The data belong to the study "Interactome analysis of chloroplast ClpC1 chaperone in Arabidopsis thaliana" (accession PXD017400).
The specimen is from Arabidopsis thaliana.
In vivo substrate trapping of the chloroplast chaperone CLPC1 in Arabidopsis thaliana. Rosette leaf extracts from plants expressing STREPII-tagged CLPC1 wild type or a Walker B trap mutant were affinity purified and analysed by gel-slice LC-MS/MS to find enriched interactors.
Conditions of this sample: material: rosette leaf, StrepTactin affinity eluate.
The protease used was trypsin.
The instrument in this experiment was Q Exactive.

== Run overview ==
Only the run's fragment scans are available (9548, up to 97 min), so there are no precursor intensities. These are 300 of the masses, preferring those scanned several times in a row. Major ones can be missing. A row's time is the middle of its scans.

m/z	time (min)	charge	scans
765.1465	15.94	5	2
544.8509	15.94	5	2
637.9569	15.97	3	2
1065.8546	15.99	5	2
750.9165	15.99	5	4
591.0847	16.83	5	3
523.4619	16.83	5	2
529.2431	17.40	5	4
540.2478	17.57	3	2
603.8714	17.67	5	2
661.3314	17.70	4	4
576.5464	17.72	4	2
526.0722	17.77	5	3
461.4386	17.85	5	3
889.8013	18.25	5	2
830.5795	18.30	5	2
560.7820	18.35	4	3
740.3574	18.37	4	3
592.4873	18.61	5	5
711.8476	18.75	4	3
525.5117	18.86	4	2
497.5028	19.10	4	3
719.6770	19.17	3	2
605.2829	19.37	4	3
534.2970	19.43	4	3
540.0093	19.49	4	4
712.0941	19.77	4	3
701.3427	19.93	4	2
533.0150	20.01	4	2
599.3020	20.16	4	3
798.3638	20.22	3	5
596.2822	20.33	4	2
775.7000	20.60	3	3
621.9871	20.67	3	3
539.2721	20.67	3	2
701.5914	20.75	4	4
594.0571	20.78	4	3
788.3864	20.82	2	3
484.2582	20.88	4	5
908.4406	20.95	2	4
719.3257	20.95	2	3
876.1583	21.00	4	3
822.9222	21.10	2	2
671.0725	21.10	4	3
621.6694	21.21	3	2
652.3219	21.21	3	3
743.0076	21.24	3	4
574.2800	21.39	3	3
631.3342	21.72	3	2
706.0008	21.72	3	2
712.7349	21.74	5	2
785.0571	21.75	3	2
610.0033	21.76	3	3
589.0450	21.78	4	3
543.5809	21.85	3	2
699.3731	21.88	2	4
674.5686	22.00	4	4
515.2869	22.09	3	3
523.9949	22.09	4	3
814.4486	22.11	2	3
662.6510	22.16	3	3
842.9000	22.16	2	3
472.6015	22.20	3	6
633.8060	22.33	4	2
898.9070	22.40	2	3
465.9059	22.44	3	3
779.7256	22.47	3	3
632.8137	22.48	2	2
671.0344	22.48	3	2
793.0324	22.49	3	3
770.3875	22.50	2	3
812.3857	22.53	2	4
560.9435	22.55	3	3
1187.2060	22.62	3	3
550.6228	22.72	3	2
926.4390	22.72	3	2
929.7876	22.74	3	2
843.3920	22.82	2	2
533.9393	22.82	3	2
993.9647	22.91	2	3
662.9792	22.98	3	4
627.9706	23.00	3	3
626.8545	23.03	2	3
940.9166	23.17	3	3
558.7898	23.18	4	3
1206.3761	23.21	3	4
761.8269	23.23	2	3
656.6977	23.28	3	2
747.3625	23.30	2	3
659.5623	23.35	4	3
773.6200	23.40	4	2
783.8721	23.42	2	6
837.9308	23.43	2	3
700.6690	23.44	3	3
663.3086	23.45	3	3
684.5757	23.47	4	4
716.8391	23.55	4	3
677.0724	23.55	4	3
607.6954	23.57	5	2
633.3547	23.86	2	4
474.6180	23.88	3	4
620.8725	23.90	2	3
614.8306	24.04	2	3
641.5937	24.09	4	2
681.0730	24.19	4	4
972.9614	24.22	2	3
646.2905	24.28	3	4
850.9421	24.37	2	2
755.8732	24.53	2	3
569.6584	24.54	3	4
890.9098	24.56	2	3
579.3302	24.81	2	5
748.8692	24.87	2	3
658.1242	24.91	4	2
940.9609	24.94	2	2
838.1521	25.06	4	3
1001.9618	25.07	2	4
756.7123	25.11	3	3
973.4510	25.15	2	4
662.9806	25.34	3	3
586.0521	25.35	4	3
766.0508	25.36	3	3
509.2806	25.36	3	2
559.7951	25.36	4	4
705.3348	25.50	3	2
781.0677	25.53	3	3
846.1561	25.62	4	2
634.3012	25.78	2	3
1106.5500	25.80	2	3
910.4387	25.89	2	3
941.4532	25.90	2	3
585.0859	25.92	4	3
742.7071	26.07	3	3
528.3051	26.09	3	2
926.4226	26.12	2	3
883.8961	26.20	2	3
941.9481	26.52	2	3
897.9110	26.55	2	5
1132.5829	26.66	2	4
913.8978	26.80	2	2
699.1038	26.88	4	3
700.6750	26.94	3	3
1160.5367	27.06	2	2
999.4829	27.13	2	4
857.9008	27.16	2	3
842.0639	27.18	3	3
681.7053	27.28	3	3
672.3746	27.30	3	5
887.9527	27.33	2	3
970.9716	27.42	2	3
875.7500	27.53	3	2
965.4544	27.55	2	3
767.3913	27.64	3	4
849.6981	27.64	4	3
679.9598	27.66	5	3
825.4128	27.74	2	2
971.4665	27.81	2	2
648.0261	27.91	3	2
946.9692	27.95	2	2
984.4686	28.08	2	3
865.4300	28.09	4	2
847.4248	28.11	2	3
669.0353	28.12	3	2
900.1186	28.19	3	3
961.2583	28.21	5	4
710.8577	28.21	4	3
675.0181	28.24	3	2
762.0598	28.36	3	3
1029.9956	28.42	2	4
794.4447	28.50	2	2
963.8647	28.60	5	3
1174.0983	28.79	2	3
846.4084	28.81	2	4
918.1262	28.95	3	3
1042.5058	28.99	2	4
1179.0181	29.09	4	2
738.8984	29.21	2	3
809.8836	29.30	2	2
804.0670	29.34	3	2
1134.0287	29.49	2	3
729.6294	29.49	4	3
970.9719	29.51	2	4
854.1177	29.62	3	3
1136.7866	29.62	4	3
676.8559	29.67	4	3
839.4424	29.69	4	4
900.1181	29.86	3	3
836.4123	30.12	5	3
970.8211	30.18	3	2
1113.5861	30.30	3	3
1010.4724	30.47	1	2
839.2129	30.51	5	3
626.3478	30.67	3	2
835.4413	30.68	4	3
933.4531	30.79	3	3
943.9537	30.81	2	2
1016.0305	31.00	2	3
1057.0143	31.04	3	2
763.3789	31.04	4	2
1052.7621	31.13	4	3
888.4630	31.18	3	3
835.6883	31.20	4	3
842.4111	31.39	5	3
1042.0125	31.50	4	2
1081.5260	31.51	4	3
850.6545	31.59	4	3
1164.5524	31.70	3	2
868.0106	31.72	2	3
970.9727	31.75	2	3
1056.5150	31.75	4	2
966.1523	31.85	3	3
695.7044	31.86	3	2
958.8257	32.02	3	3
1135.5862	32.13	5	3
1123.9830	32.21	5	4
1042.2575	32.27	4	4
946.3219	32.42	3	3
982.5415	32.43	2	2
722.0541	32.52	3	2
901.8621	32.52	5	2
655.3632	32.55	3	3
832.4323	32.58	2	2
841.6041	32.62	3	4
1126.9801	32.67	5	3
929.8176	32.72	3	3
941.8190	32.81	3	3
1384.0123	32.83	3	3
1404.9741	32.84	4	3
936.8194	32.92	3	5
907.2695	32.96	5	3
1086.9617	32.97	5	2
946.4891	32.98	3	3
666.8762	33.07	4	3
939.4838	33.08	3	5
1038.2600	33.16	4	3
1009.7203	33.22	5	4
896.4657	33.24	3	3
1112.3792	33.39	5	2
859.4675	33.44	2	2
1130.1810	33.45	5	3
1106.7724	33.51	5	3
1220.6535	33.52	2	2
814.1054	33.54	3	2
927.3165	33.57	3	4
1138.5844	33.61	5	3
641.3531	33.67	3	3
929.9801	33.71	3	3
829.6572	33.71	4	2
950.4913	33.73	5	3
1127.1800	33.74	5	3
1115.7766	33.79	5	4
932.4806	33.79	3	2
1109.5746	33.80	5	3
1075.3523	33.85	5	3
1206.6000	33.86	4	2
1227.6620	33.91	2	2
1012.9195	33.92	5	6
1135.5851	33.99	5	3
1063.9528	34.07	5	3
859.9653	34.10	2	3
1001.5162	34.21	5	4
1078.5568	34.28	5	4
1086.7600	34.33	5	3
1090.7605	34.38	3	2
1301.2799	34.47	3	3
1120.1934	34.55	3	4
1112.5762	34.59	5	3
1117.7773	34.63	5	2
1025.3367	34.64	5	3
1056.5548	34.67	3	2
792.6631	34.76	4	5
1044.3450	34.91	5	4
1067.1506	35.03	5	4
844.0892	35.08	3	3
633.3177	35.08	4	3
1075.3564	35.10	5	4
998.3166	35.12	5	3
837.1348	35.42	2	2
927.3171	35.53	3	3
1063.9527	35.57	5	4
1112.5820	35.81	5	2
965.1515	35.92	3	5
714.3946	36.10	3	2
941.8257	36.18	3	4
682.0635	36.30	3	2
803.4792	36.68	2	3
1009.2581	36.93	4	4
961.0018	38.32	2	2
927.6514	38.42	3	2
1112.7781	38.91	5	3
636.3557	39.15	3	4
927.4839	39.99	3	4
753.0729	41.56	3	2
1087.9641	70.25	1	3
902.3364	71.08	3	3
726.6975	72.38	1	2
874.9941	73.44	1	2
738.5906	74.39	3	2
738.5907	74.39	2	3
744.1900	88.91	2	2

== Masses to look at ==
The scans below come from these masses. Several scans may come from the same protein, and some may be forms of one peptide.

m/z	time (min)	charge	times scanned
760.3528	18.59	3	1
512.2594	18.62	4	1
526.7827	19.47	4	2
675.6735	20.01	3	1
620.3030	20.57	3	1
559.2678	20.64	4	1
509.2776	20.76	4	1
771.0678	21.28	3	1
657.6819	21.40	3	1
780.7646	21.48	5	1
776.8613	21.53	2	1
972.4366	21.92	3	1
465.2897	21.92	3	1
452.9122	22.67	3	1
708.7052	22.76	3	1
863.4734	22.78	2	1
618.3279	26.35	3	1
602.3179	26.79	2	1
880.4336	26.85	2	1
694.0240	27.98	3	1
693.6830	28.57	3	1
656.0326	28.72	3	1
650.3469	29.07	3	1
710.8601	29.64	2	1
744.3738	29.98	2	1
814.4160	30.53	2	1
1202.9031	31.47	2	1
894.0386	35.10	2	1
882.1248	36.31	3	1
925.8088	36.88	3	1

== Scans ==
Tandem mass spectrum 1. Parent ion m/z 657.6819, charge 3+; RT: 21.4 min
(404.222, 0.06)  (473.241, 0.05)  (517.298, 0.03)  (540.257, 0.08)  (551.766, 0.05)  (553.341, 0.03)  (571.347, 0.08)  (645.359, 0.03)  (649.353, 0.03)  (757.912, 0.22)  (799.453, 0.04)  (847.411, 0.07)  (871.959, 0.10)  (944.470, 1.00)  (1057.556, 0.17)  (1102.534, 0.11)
What it could be:
* EVEVTVEKIPSDQIAEGK (0.90)
Source protein: Low-temperature-induced 65 kDa protein (LTI65, Q04980)
Explained peaks:
m/z 517.298: y5
m/z 645.359: y6
m/z 847.411: y8
m/z 944.470: y9
m/z 1057.556: y10
m/z 757.912: y14++
m/z 871.959: y16++
m/z 540.257: b5-H2O

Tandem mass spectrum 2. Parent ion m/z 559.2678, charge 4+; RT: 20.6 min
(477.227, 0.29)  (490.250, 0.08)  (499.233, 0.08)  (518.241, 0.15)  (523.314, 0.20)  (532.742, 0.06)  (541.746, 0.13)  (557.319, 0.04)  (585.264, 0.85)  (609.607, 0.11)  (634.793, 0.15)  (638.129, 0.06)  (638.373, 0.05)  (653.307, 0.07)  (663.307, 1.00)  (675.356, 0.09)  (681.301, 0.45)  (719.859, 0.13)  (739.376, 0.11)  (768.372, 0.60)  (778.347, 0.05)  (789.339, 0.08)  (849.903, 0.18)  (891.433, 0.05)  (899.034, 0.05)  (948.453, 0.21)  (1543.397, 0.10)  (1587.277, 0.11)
What it could be:
* EAPTHYPLGVSEFSDRGESR (0.90)
Source protein: Low-temperature-induced 65 kDa protein (LTI65, Q04980)
Explained peaks:
m/z 477.227: y8++
m/z 541.746: y9++
m/z 585.264: y10++
m/z 634.793: y11++
m/z 663.307: y12++
m/z 719.859: y13++
m/z 768.372: y14++
m/z 849.903: y15++
m/z 789.339: y7-NH3
m/z 532.742: y9-H2O++
m/z 518.241: b5-H2O
m/z 681.301: b6-H2O
m/z 778.347: b7-H2O
m/z 891.433: b8-H2O
m/z 948.453: b9-H2O
m/z 499.233: int PTHY

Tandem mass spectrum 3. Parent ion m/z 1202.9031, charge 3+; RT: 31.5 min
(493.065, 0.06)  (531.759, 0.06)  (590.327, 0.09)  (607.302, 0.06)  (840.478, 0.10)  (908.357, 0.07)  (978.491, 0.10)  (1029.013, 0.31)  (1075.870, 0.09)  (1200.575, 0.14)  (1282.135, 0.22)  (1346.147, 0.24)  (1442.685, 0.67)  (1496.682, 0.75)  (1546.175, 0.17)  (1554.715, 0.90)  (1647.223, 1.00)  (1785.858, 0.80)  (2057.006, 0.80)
What it could be:
* IVVWDGDEEYDQVTGIETITQEEDHLTQVSR with an M+2 precursor (0.90)
Source protein: Protein disulfide-isomerase 5-2 (PDIL5-2, Q94F09)
Explained peaks:
m/z 590.327: y5
m/z 840.478: y7
m/z 607.302: y10++
m/z 1442.685: y12
m/z 1785.858: y15
m/z 978.491: y17++
m/z 2057.006: y18
m/z 1029.013: y18++
m/z 1346.147: y23++
m/z 1496.682: y26++
m/z 1647.223: y28++

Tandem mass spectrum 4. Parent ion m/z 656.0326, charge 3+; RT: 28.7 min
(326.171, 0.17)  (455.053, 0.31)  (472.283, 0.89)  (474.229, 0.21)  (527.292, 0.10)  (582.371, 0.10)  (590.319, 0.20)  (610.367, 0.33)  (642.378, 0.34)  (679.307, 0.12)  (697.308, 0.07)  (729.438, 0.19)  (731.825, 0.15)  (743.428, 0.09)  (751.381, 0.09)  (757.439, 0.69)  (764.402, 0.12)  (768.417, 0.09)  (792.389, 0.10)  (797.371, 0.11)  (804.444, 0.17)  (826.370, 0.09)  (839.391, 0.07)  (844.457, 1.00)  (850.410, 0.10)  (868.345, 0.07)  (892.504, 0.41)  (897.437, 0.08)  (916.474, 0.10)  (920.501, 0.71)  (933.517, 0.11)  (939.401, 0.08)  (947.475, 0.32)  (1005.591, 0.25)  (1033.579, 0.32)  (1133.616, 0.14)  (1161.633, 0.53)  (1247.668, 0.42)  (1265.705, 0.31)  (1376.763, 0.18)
What it could be:
* LRPGSVFYLQSKPVDIF (0.90)
Source protein: Vicilin-like seed storage protein At4g36700 (At4g36700, F4JQG6)
Explained peaks:
m/z 590.319: y5
m/z 933.517: y8
m/z 610.367: b6
m/z 757.439: b7
m/z 920.501: b8
m/z 1033.579: b9
m/z 1161.633: b10
m/z 1376.763: b12
m/z 844.457: b15++
m/z 916.474: y8-NH3
m/z 892.504: b16-NH3++
m/z 582.371: a6
m/z 729.438: a7
m/z 1005.591: a9

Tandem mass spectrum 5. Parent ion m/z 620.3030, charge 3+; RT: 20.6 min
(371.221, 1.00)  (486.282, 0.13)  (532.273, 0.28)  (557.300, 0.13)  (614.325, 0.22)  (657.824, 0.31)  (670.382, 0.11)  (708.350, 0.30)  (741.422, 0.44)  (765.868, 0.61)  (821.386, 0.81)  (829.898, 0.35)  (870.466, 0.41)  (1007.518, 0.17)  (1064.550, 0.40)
What it could be:
* SLQDTSYGHEALADPVR (0.99)
Source protein: Low-temperature-induced 65 kDa protein (LTI65, Q04980)
Explained peaks:
m/z 557.300: y5
m/z 670.382: y6
m/z 741.422: y7
m/z 371.221: y7++
m/z 870.466: y8
m/z 1007.518: y9
m/z 1064.550: y10
m/z 657.824: y12++
m/z 708.350: y13++
m/z 765.868: y14++
m/z 829.898: y15++
m/z 821.386: y15-NH3++

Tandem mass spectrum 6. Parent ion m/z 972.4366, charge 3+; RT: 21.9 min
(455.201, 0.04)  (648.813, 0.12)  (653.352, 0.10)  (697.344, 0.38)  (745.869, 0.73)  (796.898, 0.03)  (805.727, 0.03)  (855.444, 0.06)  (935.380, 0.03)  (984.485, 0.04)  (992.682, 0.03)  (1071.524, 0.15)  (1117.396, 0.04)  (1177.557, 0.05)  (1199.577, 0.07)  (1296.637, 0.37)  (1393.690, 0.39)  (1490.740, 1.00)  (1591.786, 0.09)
What it could be:
* YYQAGSSEM(ox)FGSTPPPQSETTPFHPR (0.90)
Source protein: GDP-mannose 4,6 dehydratase 2 (MUR1, P93031) (or a close relative)
Explained peaks:
m/z 653.352: y5
m/z 855.444: y7
m/z 984.485: y8
m/z 1071.524: y9
m/z 1199.577: y10
m/z 1296.637: y11
m/z 648.813: y11++
m/z 1393.690: y12
m/z 697.344: y12++
m/z 1490.740: y13
m/z 745.869: y13++
m/z 1591.786: y14
m/z 455.201: b3

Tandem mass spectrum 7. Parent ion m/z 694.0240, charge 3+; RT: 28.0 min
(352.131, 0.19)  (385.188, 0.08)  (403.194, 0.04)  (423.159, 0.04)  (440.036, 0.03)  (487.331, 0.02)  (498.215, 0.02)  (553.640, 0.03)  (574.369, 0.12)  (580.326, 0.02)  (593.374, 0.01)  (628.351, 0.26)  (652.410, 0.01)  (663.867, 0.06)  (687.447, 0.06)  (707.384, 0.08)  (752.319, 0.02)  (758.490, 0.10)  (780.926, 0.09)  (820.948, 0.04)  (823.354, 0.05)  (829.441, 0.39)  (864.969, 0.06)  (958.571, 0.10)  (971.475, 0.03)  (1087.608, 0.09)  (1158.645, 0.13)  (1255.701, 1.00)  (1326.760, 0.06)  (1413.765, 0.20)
What it could be:
* MGYAPFSAPAEEAAISALKR (0.99)
Source protein: Probable elongation factor 1-gamma 2 (At1g57720, Q9FVT2)
Explained peaks:
m/z 487.331: y4
m/z 574.369: y5
m/z 687.447: y6
m/z 758.490: y7
m/z 958.571: y9
m/z 1087.608: y10
m/z 1158.645: y11
m/z 1255.701: y12
m/z 628.351: y12++
m/z 1326.760: y13
m/z 663.867: y13++
m/z 1413.765: y14
m/z 707.384: y14++
m/z 780.926: y15++
m/z 829.441: y16++
m/z 864.969: y17++
m/z 352.131: b3
m/z 820.948: y16-NH3++
m/z 403.194: int APFS
m/z 498.215: int PAEEA

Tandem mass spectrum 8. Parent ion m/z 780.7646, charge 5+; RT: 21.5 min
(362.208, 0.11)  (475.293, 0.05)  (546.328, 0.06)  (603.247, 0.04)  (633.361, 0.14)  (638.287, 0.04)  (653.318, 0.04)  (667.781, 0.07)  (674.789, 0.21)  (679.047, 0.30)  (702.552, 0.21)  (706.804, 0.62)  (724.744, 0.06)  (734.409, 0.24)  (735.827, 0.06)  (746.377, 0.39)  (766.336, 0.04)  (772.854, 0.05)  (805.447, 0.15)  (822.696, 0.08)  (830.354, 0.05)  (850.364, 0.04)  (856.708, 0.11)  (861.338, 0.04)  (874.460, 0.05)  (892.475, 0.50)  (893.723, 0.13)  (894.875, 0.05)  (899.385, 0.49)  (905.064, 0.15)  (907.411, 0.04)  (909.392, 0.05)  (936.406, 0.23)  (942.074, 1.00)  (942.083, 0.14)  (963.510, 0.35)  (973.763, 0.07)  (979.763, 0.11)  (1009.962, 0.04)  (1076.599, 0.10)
What it could be:
* ERDDSEETKDESTHETKPSTYTEQLASATSAITNK (0.90)
Source protein: Low-temperature-induced 65 kDa protein (LTI65, Q04980)
Explained peaks:
m/z 362.208: y3
m/z 475.293: y4
m/z 546.328: y5
m/z 633.361: y6
m/z 734.409: y7
m/z 805.447: y8
m/z 892.475: y9
m/z 963.510: y10
m/z 1076.599: y11
m/z 603.247: b5
m/z 861.338: b7
m/z 667.781: b11++
m/z 830.354: b14++
m/z 894.875: b15++
m/z 822.696: b21+++
m/z 899.385: b23+++
m/z 942.074: b24+++
m/z 979.763: b25+++
m/z 874.460: y9-H2O

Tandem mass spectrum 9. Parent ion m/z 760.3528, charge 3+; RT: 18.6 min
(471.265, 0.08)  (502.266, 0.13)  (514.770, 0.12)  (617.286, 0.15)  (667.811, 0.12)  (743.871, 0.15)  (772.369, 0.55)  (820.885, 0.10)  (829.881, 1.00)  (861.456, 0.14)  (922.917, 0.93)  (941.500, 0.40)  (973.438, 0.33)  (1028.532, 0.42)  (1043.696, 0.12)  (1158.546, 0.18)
What it could be:
* LGYTGEN(deam)GGGQSESPVKDETPR (0.90)
Source protein: Low-temperature-induced 65 kDa protein (LTI65, Q04980)
Explained peaks:
m/z 502.266: y4
m/z 617.286: y5
m/z 941.500: y8
m/z 1028.532: y9
m/z 514.770: y9++
m/z 772.369: y15++
m/z 829.881: y16++
m/z 922.917: y18++
m/z 973.438: y19++
m/z 820.885: y16-H2O++

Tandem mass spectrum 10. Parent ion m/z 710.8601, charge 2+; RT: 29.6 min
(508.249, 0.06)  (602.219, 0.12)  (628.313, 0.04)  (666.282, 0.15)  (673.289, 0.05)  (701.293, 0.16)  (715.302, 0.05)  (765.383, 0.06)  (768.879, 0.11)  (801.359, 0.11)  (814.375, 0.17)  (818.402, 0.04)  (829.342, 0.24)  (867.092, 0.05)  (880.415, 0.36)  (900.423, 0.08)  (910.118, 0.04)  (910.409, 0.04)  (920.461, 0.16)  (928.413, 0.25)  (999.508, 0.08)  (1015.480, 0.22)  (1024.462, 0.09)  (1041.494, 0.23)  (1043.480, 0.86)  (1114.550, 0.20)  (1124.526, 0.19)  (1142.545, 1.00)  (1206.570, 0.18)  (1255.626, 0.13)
What it could be:
* TINIGEHDYVLF (0.99)
Source protein: Pollen Ole e 1 allergen and extensin family protein (At2g34700, A0A178W0Z3)
Explained peaks:
m/z 1206.570: y10
m/z 765.383: b7
m/z 880.415: b8
m/z 1043.480: b9
m/z 1142.545: b10
m/z 1255.626: b11
m/z 628.313: b11++
m/z 1124.526: b10-H2O
m/z 1015.480: a9
m/z 1114.550: a10

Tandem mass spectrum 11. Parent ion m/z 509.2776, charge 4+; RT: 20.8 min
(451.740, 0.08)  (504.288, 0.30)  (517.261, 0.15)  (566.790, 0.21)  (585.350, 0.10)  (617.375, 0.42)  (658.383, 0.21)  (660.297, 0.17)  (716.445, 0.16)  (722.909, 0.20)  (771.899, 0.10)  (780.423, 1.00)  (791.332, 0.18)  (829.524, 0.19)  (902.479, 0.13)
What it could be:
* FVEVDEEQTKLVLSNRK (0.90)
Source protein: Small ribosomal subunit protein bS1c (RPS1, Q93VC7)
Explained peaks:
m/z 504.288: y4
m/z 617.375: y5
m/z 716.445: y6
m/z 829.524: y7
m/z 658.383: y11++
m/z 722.909: y12++
m/z 780.423: y13++
m/z 585.350: y10-NH3++

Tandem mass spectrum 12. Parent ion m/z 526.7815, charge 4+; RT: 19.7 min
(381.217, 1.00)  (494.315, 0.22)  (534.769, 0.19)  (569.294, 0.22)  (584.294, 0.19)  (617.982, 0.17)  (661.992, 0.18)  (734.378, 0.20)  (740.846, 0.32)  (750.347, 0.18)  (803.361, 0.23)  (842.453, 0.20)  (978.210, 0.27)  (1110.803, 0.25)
What it could be:
* TPEQLQKENVSENLIPHK (0.60)
* anything else (0.40)
Source protein: Glucose-6-phosphate isomerase, cytosolic (PGIC, P34795), if the peptide is right
Explained peaks:
m/z 494.315: y4
m/z 569.294: b5
m/z 534.769: b9++
m/z 584.294: b10++
m/z 740.846: b13-NH3++

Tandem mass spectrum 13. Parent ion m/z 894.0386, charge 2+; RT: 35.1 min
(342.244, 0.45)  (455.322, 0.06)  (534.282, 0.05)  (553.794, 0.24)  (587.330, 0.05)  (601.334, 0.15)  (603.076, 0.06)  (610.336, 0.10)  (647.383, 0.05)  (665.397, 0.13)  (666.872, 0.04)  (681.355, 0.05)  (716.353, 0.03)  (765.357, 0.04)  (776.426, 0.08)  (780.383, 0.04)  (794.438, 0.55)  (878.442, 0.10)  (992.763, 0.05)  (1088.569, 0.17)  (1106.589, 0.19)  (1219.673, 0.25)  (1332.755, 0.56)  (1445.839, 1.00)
What it could be:
* IHSITLEPNTILLPLL (0.90)
Source protein: Vicilin-like seed storage protein At4g36700 (At4g36700, F4JQG6)
Explained peaks:
m/z 342.244: y3
m/z 455.322: y4
m/z 665.397: b6
m/z 794.438: b7
m/z 1106.589: b10
m/z 553.794: b10++
m/z 1219.673: b11
m/z 610.336: b11++
m/z 1332.755: b12
m/z 666.872: b12++
m/z 1445.839: b13
m/z 647.383: b6-H2O
m/z 776.426: b7-H2O
m/z 1088.569: b10-H2O
m/z 601.334: b11-H2O++

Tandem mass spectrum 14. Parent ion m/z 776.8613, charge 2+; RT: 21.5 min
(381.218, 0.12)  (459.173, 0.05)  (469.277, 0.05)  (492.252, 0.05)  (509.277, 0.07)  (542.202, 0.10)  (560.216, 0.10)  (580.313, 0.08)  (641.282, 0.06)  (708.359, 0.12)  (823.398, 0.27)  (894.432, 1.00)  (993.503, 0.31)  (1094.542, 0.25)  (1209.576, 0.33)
What it could be:
* DVEDTVADQAQYAK (0.99)
Source protein: Late embryogenesis abundant domain-containing protein / LEA domain-containing protein (At1g72100, Q9C7H3)
Explained peaks:
m/z 381.218: y3
m/z 509.277: y4
m/z 580.313: y5
m/z 708.359: y6
m/z 823.398: y7
m/z 894.432: y8
m/z 993.503: y9
m/z 1094.542: y10
m/z 1209.576: y11
m/z 459.173: b4
m/z 560.216: b5
m/z 492.252: y4-NH3
m/z 542.202: b5-H2O
m/z 641.282: b6-H2O

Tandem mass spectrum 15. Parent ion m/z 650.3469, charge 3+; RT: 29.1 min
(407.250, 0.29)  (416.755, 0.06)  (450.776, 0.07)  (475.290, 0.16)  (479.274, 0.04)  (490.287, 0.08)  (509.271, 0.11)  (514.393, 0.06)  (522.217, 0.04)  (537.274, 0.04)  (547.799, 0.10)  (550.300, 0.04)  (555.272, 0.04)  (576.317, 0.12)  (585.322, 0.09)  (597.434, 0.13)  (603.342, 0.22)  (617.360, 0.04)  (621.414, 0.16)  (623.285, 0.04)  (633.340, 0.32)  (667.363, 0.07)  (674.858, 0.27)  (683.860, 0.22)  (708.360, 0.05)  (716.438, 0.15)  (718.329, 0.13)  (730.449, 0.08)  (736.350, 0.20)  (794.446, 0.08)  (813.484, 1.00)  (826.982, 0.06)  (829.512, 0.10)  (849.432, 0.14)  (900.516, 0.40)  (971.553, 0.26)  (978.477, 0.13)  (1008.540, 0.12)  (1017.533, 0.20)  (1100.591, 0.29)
What it could be:
* YSGVDTLLEASPLQGATVK (0.99)
Source protein: Pollen Ole e 1 allergen and extensin family protein (At2g34700, A0A178W0Z3)
Explained peaks:
m/z 475.290: y5
m/z 603.342: y6
m/z 716.438: y7
m/z 813.484: y8
m/z 407.250: y8++
m/z 900.516: y9
m/z 971.553: y10
m/z 1100.591: y11
m/z 522.217: b5
m/z 736.350: b7
m/z 849.432: b8
m/z 978.477: b9
m/z 718.329: b7-H2O
m/z 708.360: a7
Probable second peptide in the scan: VPTPNVSVVDLVINVEKK (3+, m/z 650.72): b5 509.271, y5 617.360, y6 730.449, b8 794.446, y7 829.512, b10 1008.540

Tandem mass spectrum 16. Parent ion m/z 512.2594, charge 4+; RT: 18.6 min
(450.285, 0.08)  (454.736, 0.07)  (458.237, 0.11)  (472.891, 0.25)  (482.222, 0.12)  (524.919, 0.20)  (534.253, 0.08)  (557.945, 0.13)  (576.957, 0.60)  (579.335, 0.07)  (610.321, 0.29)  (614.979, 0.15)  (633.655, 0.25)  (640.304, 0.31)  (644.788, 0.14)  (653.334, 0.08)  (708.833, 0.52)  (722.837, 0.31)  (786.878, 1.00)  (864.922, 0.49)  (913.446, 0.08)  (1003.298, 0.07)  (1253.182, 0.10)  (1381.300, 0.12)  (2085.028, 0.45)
What it could be:
* FGLGVGVHNEEGRDEFRK (0.90)
Source protein: Nitrilase 2 (NIT2, P32962)
Explained peaks:
m/z 450.285: y3
m/z 640.304: y10++
m/z 708.833: y11++
m/z 472.891: y11+++
m/z 786.878: y13++
m/z 524.919: y13+++
m/z 557.945: y14+++
m/z 864.922: y15++
m/z 576.957: y15+++
m/z 633.655: y17+++

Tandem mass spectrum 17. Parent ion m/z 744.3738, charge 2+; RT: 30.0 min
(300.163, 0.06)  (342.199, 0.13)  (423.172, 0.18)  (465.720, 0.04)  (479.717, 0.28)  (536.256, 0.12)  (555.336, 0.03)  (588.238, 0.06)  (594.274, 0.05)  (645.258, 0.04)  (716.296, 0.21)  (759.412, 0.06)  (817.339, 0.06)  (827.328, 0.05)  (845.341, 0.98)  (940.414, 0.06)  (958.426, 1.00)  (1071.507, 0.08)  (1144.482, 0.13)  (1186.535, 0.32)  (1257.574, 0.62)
What it could be:
* GHYTEGAELIDAVL (0.99)
Source protein: Tubulin beta-5 chain (TUBB5, P29513) (or a close relative)
Explained peaks:
m/z 588.238: b5
m/z 645.258: b6
m/z 716.296: b7
m/z 845.341: b8
m/z 423.172: b8++
m/z 958.426: b9
m/z 479.717: b9++
m/z 1071.507: b10
m/z 536.256: b10++
m/z 1186.535: b11
m/z 1257.574: b12
m/z 827.328: b8-H2O
m/z 940.414: b9-H2O
m/z 817.339: a8
m/z 342.199: int LID

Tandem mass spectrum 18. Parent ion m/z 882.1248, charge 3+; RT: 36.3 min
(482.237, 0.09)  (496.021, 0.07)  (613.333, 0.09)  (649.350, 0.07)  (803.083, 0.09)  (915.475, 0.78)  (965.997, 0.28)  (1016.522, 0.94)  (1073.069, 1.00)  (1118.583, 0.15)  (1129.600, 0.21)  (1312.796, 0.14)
What it could be:
* SDPSLLTTPSLSFFRDYLESLGAK (0.60)
* anything else (0.40)
Source protein: FAM10 family protein At4g22670 (At4g22670, Q93YR3), if the peptide is right
Explained peaks:
m/z 915.475: y16++
m/z 965.997: y17++
m/z 1016.522: y18++
m/z 1073.069: y19++
m/z 1129.600: y20++

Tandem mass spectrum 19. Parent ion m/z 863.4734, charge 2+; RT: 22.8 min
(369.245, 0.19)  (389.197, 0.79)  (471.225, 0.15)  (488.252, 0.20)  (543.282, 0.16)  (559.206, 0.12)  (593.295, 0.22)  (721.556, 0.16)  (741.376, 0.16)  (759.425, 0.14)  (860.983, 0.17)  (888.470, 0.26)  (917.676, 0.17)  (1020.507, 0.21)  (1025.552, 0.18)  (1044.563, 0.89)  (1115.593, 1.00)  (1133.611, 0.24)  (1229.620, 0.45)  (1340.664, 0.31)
What it could be:
* ALIAQNAGVEGEVVVEK (0.90)
Source protein: Chaperonin 60 subunit alpha 1, chloroplastic (CPN60A1, P21238)
Explained peaks:
m/z 759.425: y7
m/z 888.470: y8
m/z 1044.563: y10
m/z 1115.593: y11
m/z 1229.620: y12
m/z 369.245: b4
m/z 1340.664: y13-NH3

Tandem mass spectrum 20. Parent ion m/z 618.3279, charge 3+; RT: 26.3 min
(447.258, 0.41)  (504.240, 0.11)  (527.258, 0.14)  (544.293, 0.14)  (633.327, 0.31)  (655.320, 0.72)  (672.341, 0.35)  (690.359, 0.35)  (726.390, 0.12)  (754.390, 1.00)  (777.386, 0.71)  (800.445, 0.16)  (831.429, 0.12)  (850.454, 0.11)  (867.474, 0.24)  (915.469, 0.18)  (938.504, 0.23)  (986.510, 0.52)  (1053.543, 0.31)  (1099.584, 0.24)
What it could be:
* HIEFQVLADKFGNVVH (0.90)
Source protein: Biotin carboxylase, chloroplastic (CAC2, O04983)
Explained peaks:
m/z 672.341: y6
m/z 800.445: y7
m/z 915.469: y8
m/z 986.510: y9
m/z 1099.584: y10
m/z 527.258: b4
m/z 655.320: b5
m/z 754.390: b6
m/z 867.474: b7
m/z 938.504: b8
m/z 1053.543: b9
m/z 850.454: b7-NH3
m/z 726.390: a6

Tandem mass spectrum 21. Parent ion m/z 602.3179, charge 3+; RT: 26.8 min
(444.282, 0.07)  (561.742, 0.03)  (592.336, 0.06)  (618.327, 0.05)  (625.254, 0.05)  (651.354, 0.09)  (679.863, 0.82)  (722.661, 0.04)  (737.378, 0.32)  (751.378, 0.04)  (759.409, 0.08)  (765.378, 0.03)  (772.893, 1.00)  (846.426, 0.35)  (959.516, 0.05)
What it could be:
* LFADGPTTIRDVASWR (0.90)
Source protein: 3-phosphoshikimate 1-carboxyvinyltransferase (AT9943_LOCUS3390, A0A7G2DZ66)
Explained peaks:
m/z 618.327: y5
m/z 651.354: y11++
m/z 679.863: y12++
m/z 737.378: y13++
m/z 772.893: y14++
m/z 846.426: y15++

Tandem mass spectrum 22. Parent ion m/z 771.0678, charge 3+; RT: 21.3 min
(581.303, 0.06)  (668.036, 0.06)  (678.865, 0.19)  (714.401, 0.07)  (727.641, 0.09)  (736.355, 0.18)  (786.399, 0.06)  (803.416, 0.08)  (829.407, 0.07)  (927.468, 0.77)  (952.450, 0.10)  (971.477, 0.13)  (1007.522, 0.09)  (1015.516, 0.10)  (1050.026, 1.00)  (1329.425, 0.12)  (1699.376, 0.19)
What it could be:
* LVASSPVSVLPPRGDTDSAADTR (0.60)
* anything else (0.40)
Source protein: Transcription termination factor MTERF5, chloroplastic (MTERF5, F4JVI3), if the peptide is right
Explained peaks:
m/z 736.355: y14++
m/z 829.407: y16++
m/z 927.468: y18++
m/z 1050.026: y21++

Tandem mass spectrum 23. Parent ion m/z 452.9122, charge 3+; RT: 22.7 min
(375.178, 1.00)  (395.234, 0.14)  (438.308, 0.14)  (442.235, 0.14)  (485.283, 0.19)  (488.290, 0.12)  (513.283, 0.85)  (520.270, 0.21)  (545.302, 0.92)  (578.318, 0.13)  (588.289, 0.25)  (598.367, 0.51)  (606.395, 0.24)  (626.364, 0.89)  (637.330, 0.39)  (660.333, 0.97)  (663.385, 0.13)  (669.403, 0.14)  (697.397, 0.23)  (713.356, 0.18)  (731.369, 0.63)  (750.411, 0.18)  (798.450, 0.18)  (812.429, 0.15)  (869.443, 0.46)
What it could be:
* GLRDAIADGIEAR (0.99)
Source protein: Alanine aminotransferase 1, mitochondrial (ALAAT1, F4I7I0)
Explained peaks:
m/z 488.290: y4
m/z 545.302: y5
m/z 660.333: y6
m/z 731.369: y7
m/z 442.235: b4
m/z 513.283: b5
m/z 626.364: b6
m/z 697.397: b7
m/z 812.429: b8
m/z 869.443: b9
m/z 713.356: y7-H2O
m/z 485.283: a5
m/z 598.367: a6
m/z 669.403: a7

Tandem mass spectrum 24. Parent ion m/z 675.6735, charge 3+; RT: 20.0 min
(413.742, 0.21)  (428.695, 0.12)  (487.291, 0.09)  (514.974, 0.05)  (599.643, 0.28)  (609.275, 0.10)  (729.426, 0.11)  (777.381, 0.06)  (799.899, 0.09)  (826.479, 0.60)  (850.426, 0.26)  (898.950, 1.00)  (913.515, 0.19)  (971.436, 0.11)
What it could be:
* DLPTGTHDQFSPELSRPK (0.90)
Source protein: Low-temperature-induced 65 kDa protein (LTI65, Q04980)
Explained peaks:
m/z 729.426: y6
m/z 826.479: y7
m/z 413.742: y7++
m/z 913.515: y8
m/z 799.899: y14++
m/z 850.426: y15++
m/z 898.950: y16++

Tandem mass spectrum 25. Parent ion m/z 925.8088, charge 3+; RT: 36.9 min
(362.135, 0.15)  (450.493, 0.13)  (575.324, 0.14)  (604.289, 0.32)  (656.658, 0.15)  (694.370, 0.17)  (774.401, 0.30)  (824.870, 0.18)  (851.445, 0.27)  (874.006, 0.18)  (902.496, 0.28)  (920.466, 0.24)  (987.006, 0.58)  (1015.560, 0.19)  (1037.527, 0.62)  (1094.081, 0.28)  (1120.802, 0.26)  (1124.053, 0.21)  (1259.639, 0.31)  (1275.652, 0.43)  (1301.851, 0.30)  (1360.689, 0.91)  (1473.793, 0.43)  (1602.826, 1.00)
What it could be:
* QVMETLTGDVVELTEDIKAVGDDVAK (0.90)
Source protein: UPF0496 protein At3g28290 (At3g28290, P0DI78)
Explained peaks:
m/z 604.289: y6
m/z 774.401: y8
m/z 902.496: y9
m/z 1015.560: y10
m/z 1259.639: y12
m/z 1360.689: y13
m/z 1473.793: y14
m/z 1602.826: y15
m/z 851.445: y16++
m/z 987.006: y19++
m/z 1037.527: y20++
m/z 1094.081: y21++
m/z 362.135: int MET

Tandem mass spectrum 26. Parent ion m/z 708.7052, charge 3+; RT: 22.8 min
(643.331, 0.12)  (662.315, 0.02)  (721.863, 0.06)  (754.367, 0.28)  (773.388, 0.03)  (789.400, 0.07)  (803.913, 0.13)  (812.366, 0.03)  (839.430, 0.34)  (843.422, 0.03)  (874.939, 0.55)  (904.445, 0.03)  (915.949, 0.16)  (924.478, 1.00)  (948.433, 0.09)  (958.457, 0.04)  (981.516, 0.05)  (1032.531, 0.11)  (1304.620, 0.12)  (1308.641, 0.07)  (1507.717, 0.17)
What it could be:
* YIVAAVAQFEKDKENDVGK (0.99)
Source protein: UPF0496 protein At3g28290 (At3g28290, P0DI78)
Explained peaks:
m/z 789.400: y7
m/z 904.445: y8
m/z 1032.531: y9
m/z 1308.641: y11
m/z 1507.717: y13
m/z 754.367: y13++
m/z 803.913: y14++
m/z 839.430: y15++
m/z 874.939: y16++
m/z 924.478: y17++
m/z 915.949: y17-NH3++

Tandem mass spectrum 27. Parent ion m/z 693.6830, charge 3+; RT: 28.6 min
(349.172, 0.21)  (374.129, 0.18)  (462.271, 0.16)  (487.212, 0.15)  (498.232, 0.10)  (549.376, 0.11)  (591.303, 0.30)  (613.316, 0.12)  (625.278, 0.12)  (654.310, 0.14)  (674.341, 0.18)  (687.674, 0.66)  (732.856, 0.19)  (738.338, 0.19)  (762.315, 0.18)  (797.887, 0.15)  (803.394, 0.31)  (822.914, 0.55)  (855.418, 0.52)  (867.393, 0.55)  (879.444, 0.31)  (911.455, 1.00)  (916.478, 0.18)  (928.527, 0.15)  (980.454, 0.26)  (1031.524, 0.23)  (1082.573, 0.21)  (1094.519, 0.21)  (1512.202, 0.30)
What it could be:
* EKLDEELKNIEM(ox)EISSR (0.90)
Source protein: UPF0496 protein At3g28290 (At3g28290, P0DI78)
Explained peaks:
m/z 462.271: y4
m/z 591.303: y5
m/z 738.338: y6
m/z 867.393: y7
m/z 980.454: y8
m/z 1094.519: y9
m/z 911.455: y15++
m/z 803.394: y7-CH4SO
m/z 916.478: y8-CH4SO
m/z 687.674: prec-H2O+++

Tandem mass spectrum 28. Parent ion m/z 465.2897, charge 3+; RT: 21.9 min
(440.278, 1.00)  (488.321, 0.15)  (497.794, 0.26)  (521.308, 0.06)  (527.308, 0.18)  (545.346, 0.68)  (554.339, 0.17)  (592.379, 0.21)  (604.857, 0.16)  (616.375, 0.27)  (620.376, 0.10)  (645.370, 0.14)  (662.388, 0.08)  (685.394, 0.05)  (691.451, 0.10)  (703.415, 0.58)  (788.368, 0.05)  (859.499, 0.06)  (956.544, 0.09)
What it could be:
* VKIPPGVSAGSILR (0.99)
Source protein: hypothetical protein (AT9943_LOCUS5972, A0A7G2E8T0)
Explained peaks:
m/z 488.321: y4
m/z 545.346: y5
m/z 616.375: y6
m/z 703.415: y7
m/z 859.499: y9
m/z 956.544: y10
m/z 527.308: y11++
m/z 592.379: b6
m/z 691.451: b7
m/z 685.394: y7-H2O

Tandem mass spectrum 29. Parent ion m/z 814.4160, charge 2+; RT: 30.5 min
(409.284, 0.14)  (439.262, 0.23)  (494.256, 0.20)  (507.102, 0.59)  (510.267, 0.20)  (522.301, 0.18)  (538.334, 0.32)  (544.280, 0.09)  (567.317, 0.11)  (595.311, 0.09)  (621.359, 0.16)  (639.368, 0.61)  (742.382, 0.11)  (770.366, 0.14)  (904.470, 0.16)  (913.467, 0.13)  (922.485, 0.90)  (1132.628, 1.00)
What it could be:
* VPVLETPEGPIFESN (0.80)
* anything else (0.20)
Source protein: Probable elongation factor 1-gamma 2 (At1g57720, Q9FVT2), if the peptide is right
Explained peaks:
m/z 409.284: b4
m/z 538.334: b5
m/z 639.368: b6
m/z 922.485: b9
m/z 1132.628: b11
m/z 621.359: b6-H2O
m/z 904.470: b9-H2O

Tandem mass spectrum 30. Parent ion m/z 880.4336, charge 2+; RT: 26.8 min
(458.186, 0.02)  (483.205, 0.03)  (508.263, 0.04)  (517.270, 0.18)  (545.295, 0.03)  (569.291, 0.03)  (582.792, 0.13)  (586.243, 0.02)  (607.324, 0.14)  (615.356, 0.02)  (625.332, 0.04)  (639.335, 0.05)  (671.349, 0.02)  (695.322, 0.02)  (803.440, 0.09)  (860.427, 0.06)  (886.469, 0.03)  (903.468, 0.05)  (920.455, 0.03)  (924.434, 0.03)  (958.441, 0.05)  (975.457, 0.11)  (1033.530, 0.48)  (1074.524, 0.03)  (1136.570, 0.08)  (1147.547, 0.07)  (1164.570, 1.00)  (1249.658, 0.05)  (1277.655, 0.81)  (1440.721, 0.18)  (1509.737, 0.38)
What it could be:
* IQVEHPVTEMIYSVD (0.90)
Source protein: Biotin carboxylase, chloroplastic (CAC2, O04983)
Explained peaks:
m/z 483.205: y4
m/z 607.324: b5
m/z 803.440: b7
m/z 1033.530: b9
m/z 517.270: b9++
m/z 1164.570: b10
m/z 582.792: b10++
m/z 1277.655: b11
m/z 639.335: b11++
m/z 1440.721: b12
m/z 886.469: b8-H2O
m/z 508.263: b9-H2O++
m/z 1147.547: b10-NH3
m/z 1509.737: b13-H2O
m/z 1136.570: a10
m/z 1249.658: a11

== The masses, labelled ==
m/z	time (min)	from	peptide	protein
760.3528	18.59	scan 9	LGYTGEN(deam)GGGQSESPVKDETPR	LTI65
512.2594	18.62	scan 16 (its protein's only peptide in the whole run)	FGLGVGVHNEEGRDEFRK	NIT2 (rests on one peptide)
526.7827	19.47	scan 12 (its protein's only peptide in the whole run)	TPEQLQKENVSENLIPHK (uncertain)	PGIC, if the peptide is right (rests on one peptide)
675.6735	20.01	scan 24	DLPTGTHDQFSPELSRPK	LTI65
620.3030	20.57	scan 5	SLQDTSYGHEALADPVR	LTI65
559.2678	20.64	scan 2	EAPTHYPLGVSEFSDRGESR	LTI65
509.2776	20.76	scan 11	FVEVDEEQTKLVLSNRK	RPS1
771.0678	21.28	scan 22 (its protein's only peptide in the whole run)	LVASSPVSVLPPRGDTDSAADTR (uncertain)	MTERF5, if the peptide is right (rests on one peptide)
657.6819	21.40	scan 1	EVEVTVEKIPSDQIAEGK	LTI65
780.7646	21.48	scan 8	ERDDSEETKDESTHETKPSTYTEQLASATSAITNK	LTI65
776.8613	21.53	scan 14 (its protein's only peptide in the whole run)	DVEDTVADQAQYAK	Late embryogenesis abundant domain-containing protein / LEA domain-containing protein (Q9C7H3) (rests on one peptide)
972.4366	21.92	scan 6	YYQAGSSEM(ox)FGSTPPPQSETTPFHPR	MUR1 (or a close relative)
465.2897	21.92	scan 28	VKIPPGVSAGSILR	hypothetical protein (A0A7G2E8T0)
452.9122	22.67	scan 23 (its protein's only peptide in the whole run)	GLRDAIADGIEAR	ALAAT1 (rests on one peptide)
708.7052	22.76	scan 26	YIVAAVAQFEKDKENDVGK	At3g28290
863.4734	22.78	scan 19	ALIAQNAGVEGEVVVEK	CPN60A1
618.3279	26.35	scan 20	HIEFQVLADKFGNVVH	CAC2
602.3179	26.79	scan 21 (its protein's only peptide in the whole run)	LFADGPTTIRDVASWR	3-phosphoshikimate 1-carboxyvinyltransferase (A0A7G2DZ66) (rests on one peptide)
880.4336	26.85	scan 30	IQVEHPVTEMIYSVD	CAC2
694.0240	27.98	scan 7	MGYAPFSAPAEEAAISALKR	At1g57720
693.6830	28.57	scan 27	EKLDEELKNIEM(ox)EISSR	At3g28290
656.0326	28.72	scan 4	LRPGSVFYLQSKPVDIF	At4g36700
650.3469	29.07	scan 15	YSGVDTLLEASPLQGATVK	Pollen Ole e 1 allergen and extensin family protein (A0A178W0Z3)
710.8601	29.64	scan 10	TINIGEHDYVLF	Pollen Ole e 1 allergen and extensin family protein (A0A178W0Z3)
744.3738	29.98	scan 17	GHYTEGAELIDAVL	TUBB5 (or a close relative)
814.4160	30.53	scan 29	VPVLETPEGPIFESN (uncertain)	At1g57720, if the peptide is right
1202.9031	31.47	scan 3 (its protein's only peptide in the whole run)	IVVWDGDEEYDQVTGIETITQEEDHLTQVSR with an M+2 precursor	PDIL5-2 (rests on one peptide)
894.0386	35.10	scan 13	IHSITLEPNTILLPLL	At4g36700
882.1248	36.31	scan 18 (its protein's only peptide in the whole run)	SDPSLLTTPSLSFFRDYLESLGAK (uncertain)	At4g22670, if the peptide is right (rests on one peptide)
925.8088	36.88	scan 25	QVMETLTGDVVELTEDIKAVGDDVAK	At3g28290

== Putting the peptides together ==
- Scans 1, 2, 5, 8, 9 and 24: 6 peptides of Low-temperature-induced 65 kDa protein (LTI65, Q04980). These scans cover residues 135-151, 163-182, 344-396, 408-429 and 526-543 of its 619 residues.
- Scans 4 and 13: 2 peptides of Vicilin-like seed storage protein At4g36700 (At4g36700, F4JQG6). These scans cover residues 82-97 and 133-149 of its 522 residues.
- Scans 10 and 15: 2 peptides of Pollen Ole e 1 allergen and extensin family protein (At2g34700, A0A178W0Z3). These scans cover residues 59-77 and 151-162 of its 175 residues.
- Scans 20 and 30: 2 peptides of Biotin carboxylase, chloroplastic (CAC2, O04983). These scans cover residues 280-295 and 365-379 of its 537 residues.
- Scans 25, 26 and 27: 3 peptides of UPF0496 protein At3g28290 (At3g28290, P0DI78). These scans cover residues 128-146, 196-212 and 339-364 of its 385 residues.